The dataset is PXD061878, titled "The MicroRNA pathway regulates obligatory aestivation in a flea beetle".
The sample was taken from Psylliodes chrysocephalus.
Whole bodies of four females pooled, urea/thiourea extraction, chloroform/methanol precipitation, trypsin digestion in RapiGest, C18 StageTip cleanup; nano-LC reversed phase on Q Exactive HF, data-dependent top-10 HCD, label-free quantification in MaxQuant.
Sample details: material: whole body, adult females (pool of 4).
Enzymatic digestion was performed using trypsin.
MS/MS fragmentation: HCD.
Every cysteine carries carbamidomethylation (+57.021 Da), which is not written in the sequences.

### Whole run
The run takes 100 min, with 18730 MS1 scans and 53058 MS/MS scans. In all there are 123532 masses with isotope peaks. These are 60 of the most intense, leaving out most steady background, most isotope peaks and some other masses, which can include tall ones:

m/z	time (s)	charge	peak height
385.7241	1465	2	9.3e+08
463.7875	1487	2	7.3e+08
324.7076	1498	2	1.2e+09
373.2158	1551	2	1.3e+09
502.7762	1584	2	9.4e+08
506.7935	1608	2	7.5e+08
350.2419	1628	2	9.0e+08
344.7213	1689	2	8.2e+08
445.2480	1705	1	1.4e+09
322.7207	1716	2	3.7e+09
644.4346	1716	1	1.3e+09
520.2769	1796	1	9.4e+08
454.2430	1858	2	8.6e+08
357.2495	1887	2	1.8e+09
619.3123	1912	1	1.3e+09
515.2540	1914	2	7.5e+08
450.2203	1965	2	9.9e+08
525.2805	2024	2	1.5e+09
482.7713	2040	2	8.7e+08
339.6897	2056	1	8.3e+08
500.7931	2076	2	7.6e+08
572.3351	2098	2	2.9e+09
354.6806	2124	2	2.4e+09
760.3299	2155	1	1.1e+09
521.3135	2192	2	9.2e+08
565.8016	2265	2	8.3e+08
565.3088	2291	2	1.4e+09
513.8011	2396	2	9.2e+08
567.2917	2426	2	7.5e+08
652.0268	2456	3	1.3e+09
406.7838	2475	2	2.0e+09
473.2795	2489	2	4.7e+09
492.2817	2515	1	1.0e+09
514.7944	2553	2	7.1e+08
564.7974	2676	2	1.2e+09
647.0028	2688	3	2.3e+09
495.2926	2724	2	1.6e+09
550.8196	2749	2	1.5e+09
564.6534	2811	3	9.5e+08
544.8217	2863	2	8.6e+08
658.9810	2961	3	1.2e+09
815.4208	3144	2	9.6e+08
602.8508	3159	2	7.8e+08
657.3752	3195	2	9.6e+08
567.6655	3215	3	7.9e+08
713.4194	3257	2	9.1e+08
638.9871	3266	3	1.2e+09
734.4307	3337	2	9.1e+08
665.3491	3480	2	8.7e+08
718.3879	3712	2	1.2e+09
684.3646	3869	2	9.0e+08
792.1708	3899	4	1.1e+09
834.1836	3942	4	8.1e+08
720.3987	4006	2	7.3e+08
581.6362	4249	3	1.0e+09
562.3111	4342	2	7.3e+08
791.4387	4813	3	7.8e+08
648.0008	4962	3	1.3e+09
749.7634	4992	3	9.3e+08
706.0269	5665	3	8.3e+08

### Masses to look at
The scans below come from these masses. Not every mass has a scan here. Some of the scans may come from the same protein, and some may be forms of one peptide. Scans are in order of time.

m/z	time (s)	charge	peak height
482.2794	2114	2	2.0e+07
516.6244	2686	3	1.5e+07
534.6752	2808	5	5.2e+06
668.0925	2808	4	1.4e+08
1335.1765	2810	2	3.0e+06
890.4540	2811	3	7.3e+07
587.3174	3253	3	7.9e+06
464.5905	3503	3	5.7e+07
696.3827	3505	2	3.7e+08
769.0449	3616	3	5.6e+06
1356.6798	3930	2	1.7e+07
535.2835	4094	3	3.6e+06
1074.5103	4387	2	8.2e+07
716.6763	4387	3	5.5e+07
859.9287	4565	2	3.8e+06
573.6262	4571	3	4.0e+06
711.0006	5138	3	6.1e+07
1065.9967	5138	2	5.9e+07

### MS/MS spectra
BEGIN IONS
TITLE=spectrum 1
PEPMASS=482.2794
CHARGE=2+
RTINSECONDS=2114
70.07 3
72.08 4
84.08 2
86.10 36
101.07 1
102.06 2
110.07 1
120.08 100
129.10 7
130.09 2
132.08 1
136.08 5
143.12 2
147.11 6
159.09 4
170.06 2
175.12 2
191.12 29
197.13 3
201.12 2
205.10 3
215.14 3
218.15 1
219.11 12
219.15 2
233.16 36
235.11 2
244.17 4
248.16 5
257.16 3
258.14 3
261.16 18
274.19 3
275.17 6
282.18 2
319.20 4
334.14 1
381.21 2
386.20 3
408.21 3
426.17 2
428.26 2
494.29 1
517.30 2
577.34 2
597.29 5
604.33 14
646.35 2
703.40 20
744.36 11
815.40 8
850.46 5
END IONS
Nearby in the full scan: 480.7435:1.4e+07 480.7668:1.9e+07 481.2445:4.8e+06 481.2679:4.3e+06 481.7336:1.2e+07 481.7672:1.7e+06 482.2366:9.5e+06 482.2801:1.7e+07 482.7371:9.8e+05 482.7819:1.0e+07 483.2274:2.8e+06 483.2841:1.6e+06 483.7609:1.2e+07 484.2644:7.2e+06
Candidates:
1. LFVSLEQK [0.99]
Protein: Myosin heavy chain, muscle (PSYICH_LOCUS1747, A0A9P0CBR1)
What each peak is:
- y1, 147.11
- y2, 275.17
- y4, 517.30
- y5, 604.33
- y6, 703.40
- y7, 850.46
- b2, 261.16
- y1-18, 129.10
- y1-17, 130.09
- y2-18, 257.16
- y2-17, 258.14
- y3-18, 386.20
- a2, 233.16
- internal SL, 201.12
- V immonium, 72.08
- K-17 immonium, 84.08
- L/I immonium, 86.10
- Q immonium, 101.07
- E immonium, 102.06
- F immonium, 120.08

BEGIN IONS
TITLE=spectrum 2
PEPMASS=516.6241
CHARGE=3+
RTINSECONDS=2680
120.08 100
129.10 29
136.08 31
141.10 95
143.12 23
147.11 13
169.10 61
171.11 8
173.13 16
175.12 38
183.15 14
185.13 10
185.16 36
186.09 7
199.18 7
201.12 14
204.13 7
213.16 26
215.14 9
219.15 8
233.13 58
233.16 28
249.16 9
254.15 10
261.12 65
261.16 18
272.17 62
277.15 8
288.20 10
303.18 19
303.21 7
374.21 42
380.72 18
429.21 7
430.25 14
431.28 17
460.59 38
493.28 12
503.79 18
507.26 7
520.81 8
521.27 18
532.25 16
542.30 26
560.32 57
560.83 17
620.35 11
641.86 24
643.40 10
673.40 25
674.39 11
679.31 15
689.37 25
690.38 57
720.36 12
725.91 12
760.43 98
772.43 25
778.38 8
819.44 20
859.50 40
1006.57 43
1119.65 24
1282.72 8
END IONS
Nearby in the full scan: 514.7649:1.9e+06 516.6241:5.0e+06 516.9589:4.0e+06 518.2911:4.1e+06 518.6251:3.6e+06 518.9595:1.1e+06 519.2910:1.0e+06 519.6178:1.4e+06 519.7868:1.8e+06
Candidates:
1. PAPYLFVSLEQKR [0.99]
Protein: Myosin heavy chain, muscle (PSYICH_LOCUS1747, A0A9P0CBR1)
What each peak is:
- y1, 175.12
- y2, 303.21
- y3, 431.28
- y4, 560.32
- y5, 673.40
- y6, 760.43
- y6(2+), 380.72
- y7, 859.50
- y7(2+), 430.25
- y8, 1006.57
- y8(2+), 503.79
- y9, 1119.65
- y10, 1282.72
- y10(2+), 641.86
- y11(2+), 690.38
- y11(3+), 460.59
- y12(2+), 725.91
- b2, 169.10
- b4, 429.21
- b5, 542.30
- b6, 689.37
- a2, 141.10
- internal SL-28, 173.13
- internal SL, 201.12
- internal PY-28, 233.13
- internal LF-28, 233.16
- internal YL-28, 249.16
- internal PY, 261.12
- internal LF, 261.16
- internal YL, 277.15
- internal PYL, 374.21
- internal PYLF, 521.27
- internal PYLFV, 620.35
- F immonium, 120.08
- Y immonium, 136.08

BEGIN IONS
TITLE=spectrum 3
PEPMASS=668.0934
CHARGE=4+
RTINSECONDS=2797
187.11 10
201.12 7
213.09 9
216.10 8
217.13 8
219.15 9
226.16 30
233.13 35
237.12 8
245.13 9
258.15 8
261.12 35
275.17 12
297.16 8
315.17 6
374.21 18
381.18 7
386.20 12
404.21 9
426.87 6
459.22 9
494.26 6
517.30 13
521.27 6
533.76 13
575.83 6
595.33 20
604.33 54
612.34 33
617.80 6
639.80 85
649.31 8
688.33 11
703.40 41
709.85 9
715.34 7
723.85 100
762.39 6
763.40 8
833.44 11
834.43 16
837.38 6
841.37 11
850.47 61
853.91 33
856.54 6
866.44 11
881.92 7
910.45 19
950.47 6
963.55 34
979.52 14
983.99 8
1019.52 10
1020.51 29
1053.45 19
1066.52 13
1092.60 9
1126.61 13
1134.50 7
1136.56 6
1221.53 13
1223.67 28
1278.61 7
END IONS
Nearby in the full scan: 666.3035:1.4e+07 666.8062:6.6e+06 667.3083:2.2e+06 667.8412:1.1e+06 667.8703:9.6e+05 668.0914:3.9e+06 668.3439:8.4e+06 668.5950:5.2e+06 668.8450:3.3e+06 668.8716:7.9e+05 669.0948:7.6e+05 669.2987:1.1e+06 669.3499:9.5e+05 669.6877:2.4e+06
Compared with scan 1, this peptide measures about 1705.80 Da heavier. Recurring here: that scan's y2, y4, y5, y6 and y7.
Candidates:
1. PKPAKQEGDDPDPAPYLFVSLEQK [0.99]
Protein: Myosin heavy chain, muscle (PSYICH_LOCUS1747, A0A9P0CBR1)
What each peak is:
- y2, 275.17
- y3, 404.21
- y4, 517.30
- y5, 604.33
- y6, 703.40
- y7, 850.47
- y8, 963.55
- y9, 1126.61
- y10, 1223.67
- y10(2+), 612.34
- b2, 226.16
- b10, 1066.52
- b10(2+), 533.76
- b12(2+), 639.80
- b12(3+), 426.87
- b13(2+), 688.33
- b13(3+), 459.22
- b14(2+), 723.85
- b16(2+), 853.91
- b17(2+), 910.45
- y2-17, 258.15
- y3-18, 386.20
- y7-17, 833.44
- b14-17(2+), 715.34
- internal VS, 187.11
- internal SL, 201.12
- internal DP, 213.09
- internal PY-28, 233.13
- internal PY, 261.12
- internal PYL, 374.21
- internal PDPA, 381.18
- internal PYLF, 521.27

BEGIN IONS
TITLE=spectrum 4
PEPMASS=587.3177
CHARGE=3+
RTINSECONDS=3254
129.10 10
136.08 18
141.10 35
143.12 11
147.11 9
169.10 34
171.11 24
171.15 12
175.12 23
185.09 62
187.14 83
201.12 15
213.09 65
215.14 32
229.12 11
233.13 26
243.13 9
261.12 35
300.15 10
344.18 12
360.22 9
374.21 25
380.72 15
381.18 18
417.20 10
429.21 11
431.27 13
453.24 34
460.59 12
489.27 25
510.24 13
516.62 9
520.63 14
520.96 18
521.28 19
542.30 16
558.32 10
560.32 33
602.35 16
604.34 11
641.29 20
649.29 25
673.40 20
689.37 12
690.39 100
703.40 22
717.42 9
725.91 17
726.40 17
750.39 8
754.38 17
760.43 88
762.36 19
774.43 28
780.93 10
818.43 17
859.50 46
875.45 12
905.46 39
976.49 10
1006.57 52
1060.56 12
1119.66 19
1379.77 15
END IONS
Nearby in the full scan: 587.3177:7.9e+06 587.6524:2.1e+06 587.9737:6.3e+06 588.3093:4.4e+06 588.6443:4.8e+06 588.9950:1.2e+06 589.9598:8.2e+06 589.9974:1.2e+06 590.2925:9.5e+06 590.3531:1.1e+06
Against scan 2, this peptide measures about 212.08 Da heavier. The peaks in common include that scan's y5, y6, y6(2+), y7, y8, y9, y11(2+) and y12(2+). Moved by the same mass: that scan's b2 to 381.18 (b4 here), b4 to 641.29 (b6 here), b5 to 754.38 (b7 here).
Candidates:
1. PDPAPYLFVSLEQKR [0.99]
Protein: Myosin heavy chain, muscle (PSYICH_LOCUS1747, A0A9P0CBR1)
What each peak is:
- y1, 175.12
- y3, 431.27
- y5, 673.40
- y6, 760.43
- y6(2+), 380.72
- y7, 859.50
- y8, 1006.57
- y9, 1119.66
- y11, 1379.77
- y11(2+), 690.39
- y12(2+), 725.91
- y13(2+), 774.43
- y13(3+), 516.62
- b2, 213.09
- b4, 381.18
- b6, 641.29
- b7, 754.38
- a2, 185.09
- internal PA-28, 141.10
- internal PA, 169.10
- internal SL, 201.12
- internal LE-28, 215.14
- internal PY-28, 233.13
- internal LE, 243.13
- internal PY, 261.12
- internal PYL, 374.21
- internal PAPY, 429.21
- internal PYLF, 521.28
- internal PAPYL, 542.30
- internal PAPYLF, 689.37
- Y immonium, 136.08

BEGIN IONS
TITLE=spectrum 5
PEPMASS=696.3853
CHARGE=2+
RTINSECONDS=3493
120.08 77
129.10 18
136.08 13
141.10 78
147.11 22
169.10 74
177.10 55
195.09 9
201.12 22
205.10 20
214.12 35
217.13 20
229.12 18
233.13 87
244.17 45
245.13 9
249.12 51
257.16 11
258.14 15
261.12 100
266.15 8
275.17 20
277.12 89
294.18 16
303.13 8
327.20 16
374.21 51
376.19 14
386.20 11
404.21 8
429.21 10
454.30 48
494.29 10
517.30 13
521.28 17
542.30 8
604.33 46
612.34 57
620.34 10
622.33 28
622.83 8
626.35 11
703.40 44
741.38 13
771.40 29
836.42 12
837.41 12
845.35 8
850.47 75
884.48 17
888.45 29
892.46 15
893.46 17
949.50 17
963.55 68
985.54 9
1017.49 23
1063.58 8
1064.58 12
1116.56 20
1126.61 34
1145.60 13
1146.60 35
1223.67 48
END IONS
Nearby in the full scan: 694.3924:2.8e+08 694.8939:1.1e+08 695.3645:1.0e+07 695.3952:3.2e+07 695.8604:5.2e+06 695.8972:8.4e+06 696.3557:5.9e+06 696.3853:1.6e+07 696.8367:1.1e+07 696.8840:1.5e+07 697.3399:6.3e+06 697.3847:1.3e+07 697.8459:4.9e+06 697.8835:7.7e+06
Relative to scan 2, the neutral mass is about 156.09 Da lighter. Recurring here: that scan's b2 and b5. Moved by the same mass: scan 2's y5 to 517.30 (y4 here), y6 to 604.33 (y5 here), y7 to 703.40 (y6 here), y8 to 850.47 (y7 here), y9 to 963.55 (y8 here).
Candidates:
1. PAPYLFVSLEQK [0.99]
Protein: Myosin heavy chain, muscle (PSYICH_LOCUS1747, A0A9P0CBR1)
What each peak is:
- y1, 147.11
- y2, 275.17
- y3, 404.21
- y4, 517.30
- y5, 604.33
- y6, 703.40
- y7, 850.47
- y8, 963.55
- y9, 1126.61
- y10, 1223.67
- y10(2+), 612.34
- b2, 169.10
- b3, 266.15
- b5, 542.30
- y1-18, 129.10
- y2-18, 257.16
- y2-17, 258.14
- y3-18, 386.20
- a2, 141.10
- internal PYL, 374.21
- internal PYLF, 521.28
- internal PYLFV, 620.34
- F immonium, 120.08
- Y immonium, 136.08

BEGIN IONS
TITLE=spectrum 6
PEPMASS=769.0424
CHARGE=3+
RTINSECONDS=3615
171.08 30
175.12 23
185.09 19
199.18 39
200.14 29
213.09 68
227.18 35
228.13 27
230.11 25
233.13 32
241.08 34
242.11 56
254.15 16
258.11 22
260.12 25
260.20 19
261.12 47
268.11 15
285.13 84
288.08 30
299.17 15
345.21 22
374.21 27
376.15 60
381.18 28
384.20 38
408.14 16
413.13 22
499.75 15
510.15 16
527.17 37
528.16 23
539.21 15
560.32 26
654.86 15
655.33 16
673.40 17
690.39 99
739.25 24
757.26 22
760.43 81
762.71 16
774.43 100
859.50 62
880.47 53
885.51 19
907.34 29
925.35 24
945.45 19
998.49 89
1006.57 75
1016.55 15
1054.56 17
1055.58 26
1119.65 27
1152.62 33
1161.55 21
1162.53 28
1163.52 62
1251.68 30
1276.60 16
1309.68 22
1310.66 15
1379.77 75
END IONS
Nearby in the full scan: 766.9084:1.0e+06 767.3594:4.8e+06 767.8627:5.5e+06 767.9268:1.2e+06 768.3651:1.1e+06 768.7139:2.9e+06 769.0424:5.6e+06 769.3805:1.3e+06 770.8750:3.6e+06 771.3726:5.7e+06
Candidates:
1. QEGDDPDPAPYLFVSLEQKR as its M+1 isotope [0.99]
Protein: Myosin heavy chain, muscle (PSYICH_LOCUS1747, A0A9P0CBR1)
What each peak is:
- y1, 175.12
- y4, 560.32
- y5, 673.40
- y6, 760.43
- y7, 859.50
- y8, 1006.57
- y9, 1119.65
- y11, 1379.77
- y11(2+), 690.39
- y13(2+), 774.43
- y15(2+), 880.47
- b2, 258.11
- b7, 757.26
- b9, 925.35
- b2-17, 241.08
- b4-17, 413.13
- b5-18, 527.17
- b5-17, 528.16
- b7-18, 739.25
- b9-18, 907.34
- a2, 230.11
- precursor-18(3+), 762.71
- internal DP-28, 185.09
- internal DP, 213.09
- internal PY-28, 233.13
- internal PY, 261.12
- internal GDD, 288.08
- internal PYL, 374.21
- internal PDPA, 381.18

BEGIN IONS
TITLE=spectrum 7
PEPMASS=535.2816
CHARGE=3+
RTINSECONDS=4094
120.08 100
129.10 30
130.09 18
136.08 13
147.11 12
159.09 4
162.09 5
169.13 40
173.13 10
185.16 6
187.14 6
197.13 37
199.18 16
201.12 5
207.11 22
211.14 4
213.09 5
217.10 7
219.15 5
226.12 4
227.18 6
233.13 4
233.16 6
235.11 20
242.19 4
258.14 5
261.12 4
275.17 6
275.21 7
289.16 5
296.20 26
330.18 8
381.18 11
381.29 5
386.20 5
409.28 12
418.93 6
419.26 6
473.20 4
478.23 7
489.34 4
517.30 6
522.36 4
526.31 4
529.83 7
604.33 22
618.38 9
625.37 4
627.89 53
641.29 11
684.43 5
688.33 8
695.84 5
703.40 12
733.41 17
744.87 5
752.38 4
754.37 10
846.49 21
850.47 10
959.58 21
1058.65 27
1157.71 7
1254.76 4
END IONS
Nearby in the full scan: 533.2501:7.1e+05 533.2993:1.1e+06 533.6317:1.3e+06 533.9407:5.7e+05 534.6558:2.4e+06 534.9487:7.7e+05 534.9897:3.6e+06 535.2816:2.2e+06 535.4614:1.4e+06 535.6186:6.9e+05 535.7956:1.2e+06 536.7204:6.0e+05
Against scan 4, this peptide measures about 156.11 Da lighter. The peaks in common include scan 4's b2, b4, b6 and b7. Moved by the same mass: scan 4's y3 to 275.17 (y2 here), y5 to 517.30 (y4 here), y6 to 604.33 (y5 here), y7 to 703.40 (y6 here), y8 to 850.47 (y7 here).
Candidates:
1. PDPAPYLFVSLEQK [0.99]
Protein: Myosin heavy chain, muscle (PSYICH_LOCUS1747, A0A9P0CBR1)
What each peak is:
- y1, 147.11
- y2, 275.17
- y4, 517.30
- y5, 604.33
- y6, 703.40
- y7, 850.47
- b2, 213.09
- b4, 381.18
- b5, 478.23
- b6, 641.29
- b7, 754.37
- y1-18, 129.10
- y1-17, 130.09
- y2-17, 258.14
- y3-18, 386.20
- F immonium, 120.08
- Y immonium, 136.08

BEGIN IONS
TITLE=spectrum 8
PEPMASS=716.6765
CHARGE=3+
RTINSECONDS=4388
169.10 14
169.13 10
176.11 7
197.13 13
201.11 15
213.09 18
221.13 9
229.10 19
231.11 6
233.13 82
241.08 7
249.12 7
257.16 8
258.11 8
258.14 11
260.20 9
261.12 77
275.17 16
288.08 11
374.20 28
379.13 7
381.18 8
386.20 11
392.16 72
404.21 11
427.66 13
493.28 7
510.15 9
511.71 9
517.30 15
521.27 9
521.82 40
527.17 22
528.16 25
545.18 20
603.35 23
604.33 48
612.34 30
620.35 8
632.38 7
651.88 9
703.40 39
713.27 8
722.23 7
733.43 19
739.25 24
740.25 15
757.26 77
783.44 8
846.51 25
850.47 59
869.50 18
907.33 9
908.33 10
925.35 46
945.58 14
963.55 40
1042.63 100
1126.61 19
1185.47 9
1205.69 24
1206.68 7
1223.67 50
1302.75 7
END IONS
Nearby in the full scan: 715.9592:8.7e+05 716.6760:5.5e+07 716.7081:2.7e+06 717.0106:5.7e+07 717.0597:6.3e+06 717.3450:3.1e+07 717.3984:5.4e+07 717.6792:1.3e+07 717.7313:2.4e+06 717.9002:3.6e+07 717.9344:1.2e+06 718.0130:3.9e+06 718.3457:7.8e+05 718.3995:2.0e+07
Against scan 3, this peptide measures about 521.34 Da lighter. Shared peaks include scan 3's y4, y5, y6, y7, y8, y9, y10 and y10(2+). Shifted by that mass: scan 3's b10 to 545.18 (b5 here).
Candidates:
1. QEGDDPDPAPYLFVSLEQK [0.99]
Protein: Myosin heavy chain, muscle (PSYICH_LOCUS1747, A0A9P0CBR1)
What each peak is:
- y2, 275.17
- y3, 404.21
- y4, 517.30
- y5, 604.33
- y6, 703.40
- y7, 850.47
- y8, 963.55
- y9, 1126.61
- y10, 1223.67
- y10(2+), 612.34
- b2, 258.11
- b5, 545.18
- b7, 757.26
- b9, 925.35
- b11, 1185.47
- y2-18, 257.16
- y2-17, 258.14
- y3-18, 386.20
- b2-17, 241.08
- b5-18, 527.17
- b5-17, 528.16
- b7-18, 739.25
- b9-17, 908.33
- internal PA, 169.10
- internal DP, 213.09
- internal PY-28, 233.13
- internal PY, 261.12
- internal GDD, 288.08
- internal PYL, 374.20
- internal PDPA, 381.18
- internal PYLF, 521.27
- internal PYLFV, 620.35

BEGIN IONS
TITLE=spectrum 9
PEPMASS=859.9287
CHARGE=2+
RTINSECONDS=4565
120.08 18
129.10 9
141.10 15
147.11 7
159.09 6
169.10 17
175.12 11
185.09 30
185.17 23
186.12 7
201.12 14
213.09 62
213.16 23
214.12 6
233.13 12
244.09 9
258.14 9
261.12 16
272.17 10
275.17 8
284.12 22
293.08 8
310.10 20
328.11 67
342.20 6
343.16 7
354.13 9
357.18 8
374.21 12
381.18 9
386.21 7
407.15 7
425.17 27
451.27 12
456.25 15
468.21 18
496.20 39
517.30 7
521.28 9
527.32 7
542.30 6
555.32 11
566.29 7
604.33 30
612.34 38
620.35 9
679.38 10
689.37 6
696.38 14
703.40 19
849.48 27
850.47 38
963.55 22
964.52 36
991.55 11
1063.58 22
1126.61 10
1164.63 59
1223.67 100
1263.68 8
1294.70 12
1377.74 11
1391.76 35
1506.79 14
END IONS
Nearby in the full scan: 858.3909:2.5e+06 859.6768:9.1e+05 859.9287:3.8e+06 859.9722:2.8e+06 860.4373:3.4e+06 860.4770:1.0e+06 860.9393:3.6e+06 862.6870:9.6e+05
Against scan 7, this peptide measures about 115.02 Da heavier. Shared peaks include scan 7's y1, y2, y4, y5, y6 and y7. Shifted by that mass: scan 7's b2 to 328.11 (b3 here), b4 to 496.20 (b5 here).
Candidates:
1. DPDPAPYLFVSLEQK [0.90]
Protein: Myosin heavy chain, muscle (PSYICH_LOCUS1747, A0A9P0CBR1)
What each peak is:
- y1, 147.11
- y2, 275.17
- y4, 517.30
- y5, 604.33
- y6, 703.40
- y7, 850.47
- y8, 963.55
- y9, 1126.61
- y10, 1223.67
- y10(2+), 612.34
- y11, 1294.70
- y12, 1391.76
- y12(2+), 696.38
- y13, 1506.79
- b2, 213.09
- b3, 328.11
- b4, 425.17
- b5, 496.20
- y1-18, 129.10
- y2-17, 258.14
- y3-18, 386.21
- b3-18, 310.10
- b4-18, 407.15
- a2, 185.09
- a5, 468.21
- internal PA-28, 141.10
- internal PA, 169.10
- internal SL, 201.12
- internal PY-28, 233.13
- internal PY, 261.12
- internal DPA, 284.12
- internal PYL, 374.21
- internal PDPA, 381.18
- internal PYLF, 521.28
- internal PAPYL, 542.30
- internal PYLFV, 620.35
- internal PAPYLF, 689.37
- F immonium, 120.08

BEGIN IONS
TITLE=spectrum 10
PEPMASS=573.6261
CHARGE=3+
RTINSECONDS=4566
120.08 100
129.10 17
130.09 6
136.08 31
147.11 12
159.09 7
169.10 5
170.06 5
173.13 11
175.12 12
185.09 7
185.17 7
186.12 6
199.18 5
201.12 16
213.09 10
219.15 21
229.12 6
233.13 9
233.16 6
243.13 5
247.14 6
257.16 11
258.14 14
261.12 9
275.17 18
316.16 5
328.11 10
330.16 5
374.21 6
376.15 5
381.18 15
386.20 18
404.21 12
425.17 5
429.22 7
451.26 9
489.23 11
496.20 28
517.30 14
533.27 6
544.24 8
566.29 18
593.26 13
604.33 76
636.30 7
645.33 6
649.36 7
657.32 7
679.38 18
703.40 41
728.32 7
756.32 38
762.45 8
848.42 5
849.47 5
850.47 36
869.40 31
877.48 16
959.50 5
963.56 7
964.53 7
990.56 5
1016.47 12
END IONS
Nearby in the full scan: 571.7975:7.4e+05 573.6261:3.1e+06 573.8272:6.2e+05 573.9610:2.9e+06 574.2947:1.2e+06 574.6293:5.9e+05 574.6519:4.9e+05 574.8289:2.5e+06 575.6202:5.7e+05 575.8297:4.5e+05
Same neutral mass as scan 9, in a different charge state and at about the same time. Shared peaks include scan 9's b4, b5, y1, y2, y4, y5, y6 and y7.
Candidates:
1. DPDPAPYLFVSLEQK [0.98]
Protein: Myosin heavy chain, muscle (PSYICH_LOCUS1747, A0A9P0CBR1)
What each peak is:
- y1, 147.11
- y2, 275.17
- y3, 404.21
- y4, 517.30
- y5, 604.33
- y6, 703.40
- y7, 850.47
- b2, 213.09
- b3, 328.11
- b4, 425.17
- b5, 496.20
- b6, 593.26
- b7, 756.32
- b8, 869.40
- b9, 1016.47
- y1-18, 129.10
- y1-17, 130.09
- y2-18, 257.16
- y2-17, 258.14
- y3-18, 386.20
- a2, 185.09
- a7, 728.32
- internal PA, 169.10
- internal SL-28, 173.13
- internal SL, 201.12
- internal FV-28, 219.15
- internal PY-28, 233.13
- internal LE, 243.13
- internal FV, 247.14
- internal PY, 261.12
- internal SLE, 330.16
- internal PYL, 374.21
- internal PDPA, 381.18
- F immonium, 120.08
- Y immonium, 136.08

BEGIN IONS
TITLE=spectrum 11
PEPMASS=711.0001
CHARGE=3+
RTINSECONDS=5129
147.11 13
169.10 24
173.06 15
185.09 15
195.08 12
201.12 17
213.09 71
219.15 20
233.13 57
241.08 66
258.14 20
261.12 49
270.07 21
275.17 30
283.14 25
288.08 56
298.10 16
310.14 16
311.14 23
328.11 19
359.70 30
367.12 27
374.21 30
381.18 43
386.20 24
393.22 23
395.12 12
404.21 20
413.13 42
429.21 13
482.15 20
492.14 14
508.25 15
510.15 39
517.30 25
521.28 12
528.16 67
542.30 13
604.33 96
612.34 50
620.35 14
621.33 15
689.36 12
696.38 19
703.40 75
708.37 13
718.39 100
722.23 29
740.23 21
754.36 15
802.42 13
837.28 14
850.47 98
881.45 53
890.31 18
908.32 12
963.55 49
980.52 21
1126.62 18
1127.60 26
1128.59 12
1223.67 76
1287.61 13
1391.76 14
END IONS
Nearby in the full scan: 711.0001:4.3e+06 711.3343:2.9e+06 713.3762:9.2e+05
Relative to scan 8, the neutral mass is about 17.03 Da lighter. Recurring here: scan 8's y4, y5, y6, y7, y8, y9, y10 and y10(2+). Moved by the same mass: that scan's b2 to 241.08, b5 to 528.16, b7 to 740.23.
Candidates:
1. (pyro)-QEGDDPDPAPYLFVSLEQK [0.99]
Protein: Myosin heavy chain, muscle (PSYICH_LOCUS1747, A0A9P0CBR1)
What each peak is:
- y1, 147.11
- y2, 275.17
- y3, 404.21
- y4, 517.30
- y5, 604.33
- y6, 703.40
- y7, 850.47
- y8, 963.55
- y9, 1126.62
- y10, 1223.67
- y10(2+), 612.34
- y12, 1391.76
- y12(2+), 696.38
- y14(2+), 802.42
- b2, 241.08
- b3, 298.10
- b4, 413.13
- b5, 528.16
- b7, 740.23
- y2-17, 258.14
- y3-18, 386.20
- b4-18, 395.12
- b5-18, 510.15
- b7-18, 722.23
- b9-18, 890.31
- a2, 213.09
- internal PA, 169.10
- internal GD, 173.06
- internal SL, 201.12
- internal PY-28, 233.13
- internal PY, 261.12
- internal GDD, 288.08
- internal PDP, 310.14
- internal DDP, 328.11
- internal PYL, 374.21
- internal PDPA, 381.18
- internal PAPY, 429.21
- internal PYLF, 521.28
- internal PAPYL, 542.30
- internal PYLFV, 620.35
- internal PAPYLF, 689.36

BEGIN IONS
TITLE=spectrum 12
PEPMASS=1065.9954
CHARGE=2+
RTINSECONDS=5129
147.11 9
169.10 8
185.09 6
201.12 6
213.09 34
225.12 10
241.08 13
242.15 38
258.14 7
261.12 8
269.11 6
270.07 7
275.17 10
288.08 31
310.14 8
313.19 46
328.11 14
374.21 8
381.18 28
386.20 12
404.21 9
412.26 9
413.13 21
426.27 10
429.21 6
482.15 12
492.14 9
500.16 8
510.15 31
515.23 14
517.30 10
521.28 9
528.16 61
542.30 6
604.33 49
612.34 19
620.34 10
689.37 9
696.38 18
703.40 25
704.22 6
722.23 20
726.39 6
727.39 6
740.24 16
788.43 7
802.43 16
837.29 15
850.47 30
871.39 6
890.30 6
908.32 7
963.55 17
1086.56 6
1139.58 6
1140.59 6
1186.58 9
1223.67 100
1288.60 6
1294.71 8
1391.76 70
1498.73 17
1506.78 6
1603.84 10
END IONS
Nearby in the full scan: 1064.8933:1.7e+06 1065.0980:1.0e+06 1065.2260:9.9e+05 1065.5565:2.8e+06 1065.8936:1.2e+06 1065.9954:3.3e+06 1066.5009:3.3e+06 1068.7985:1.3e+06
The same neutral mass as scan 11, in a different charge state and at about the same time. Shared peaks include that scan's y6, y7, y8, y10, y10(2+), y12, y12(2+) and y14(2+).
Candidates:
1. (pyro)-QEGDDPDPAPYLFVSLEQK [0.99]
Protein: Myosin heavy chain, muscle (PSYICH_LOCUS1747, A0A9P0CBR1)
What each peak is:
- y1, 147.11
- y2, 275.17
- y3, 404.21
- y4, 517.30
- y5, 604.33
- y6, 703.40
- y7, 850.47
- y8, 963.55
- y10, 1223.67
- y10(2+), 612.34
- y11, 1294.71
- y12, 1391.76
- y12(2+), 696.38
- y13, 1506.78
- y14, 1603.84
- y14(2+), 802.43
- b2, 241.08
- b4, 413.13
- b5, 528.16
- b7, 740.24
- b8, 837.29
- b9, 908.32
- y2-17, 258.14
- y3-18, 386.20
- b5-18, 510.15
- b7-18, 722.23
- a2, 213.09
- a5, 500.16
- internal PA, 169.10
- internal SL, 201.12
- internal PY, 261.12
- internal GDD, 288.08
- internal PDP, 310.14
- internal DDP, 328.11
- internal PYL, 374.21
- internal PDPA, 381.18
- internal PAPY, 429.21
- internal PYLF, 521.28
- internal PAPYL, 542.30
- internal PYLFV, 620.34
- internal PAPYLF, 689.37

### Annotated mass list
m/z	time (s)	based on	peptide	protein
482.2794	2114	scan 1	LFVSLEQK	Myosin heavy chain, muscle (A0A9P0CBR1)
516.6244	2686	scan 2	PAPYLFVSLEQKR	Myosin heavy chain, muscle (A0A9P0CBR1)
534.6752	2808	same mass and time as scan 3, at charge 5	PKPAKQEGDDPDPAPYLFVSLEQK	Myosin heavy chain, muscle (A0A9P0CBR1)
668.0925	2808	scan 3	PKPAKQEGDDPDPAPYLFVSLEQK	Myosin heavy chain, muscle (A0A9P0CBR1)
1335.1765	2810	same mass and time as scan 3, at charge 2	PKPAKQEGDDPDPAPYLFVSLEQK	Myosin heavy chain, muscle (A0A9P0CBR1)
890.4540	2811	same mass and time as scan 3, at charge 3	PKPAKQEGDDPDPAPYLFVSLEQK	Myosin heavy chain, muscle (A0A9P0CBR1)
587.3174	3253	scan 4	PDPAPYLFVSLEQKR	Myosin heavy chain, muscle (A0A9P0CBR1)
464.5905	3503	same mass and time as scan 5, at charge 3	PAPYLFVSLEQK	Myosin heavy chain, muscle (A0A9P0CBR1)
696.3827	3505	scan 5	PAPYLFVSLEQK	Myosin heavy chain, muscle (A0A9P0CBR1)
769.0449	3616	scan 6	QEGDDPDPAPYLFVSLEQKR as its M+1 isotope	Myosin heavy chain, muscle (A0A9P0CBR1)
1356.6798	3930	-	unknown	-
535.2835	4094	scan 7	PDPAPYLFVSLEQK	Myosin heavy chain, muscle (A0A9P0CBR1)
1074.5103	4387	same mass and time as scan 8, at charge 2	QEGDDPDPAPYLFVSLEQK	Myosin heavy chain, muscle (A0A9P0CBR1)
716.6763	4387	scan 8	QEGDDPDPAPYLFVSLEQK	Myosin heavy chain, muscle (A0A9P0CBR1)
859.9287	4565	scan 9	DPDPAPYLFVSLEQK	Myosin heavy chain, muscle (A0A9P0CBR1)
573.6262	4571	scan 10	DPDPAPYLFVSLEQK	Myosin heavy chain, muscle (A0A9P0CBR1)
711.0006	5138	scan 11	(pyro)-QEGDDPDPAPYLFVSLEQK	Myosin heavy chain, muscle (A0A9P0CBR1)
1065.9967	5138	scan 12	(pyro)-QEGDDPDPAPYLFVSLEQK	Myosin heavy chain, muscle (A0A9P0CBR1)

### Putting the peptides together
- Scans 1, 2, 3, 4, 5, 6, 7, 8, 9, 10, 11 and 12: 9 peptides of Myosin heavy chain, muscle (PSYICH_LOCUS1747, A0A9P0CBR1). These scans cover residues 2-26 of its 1962 residues.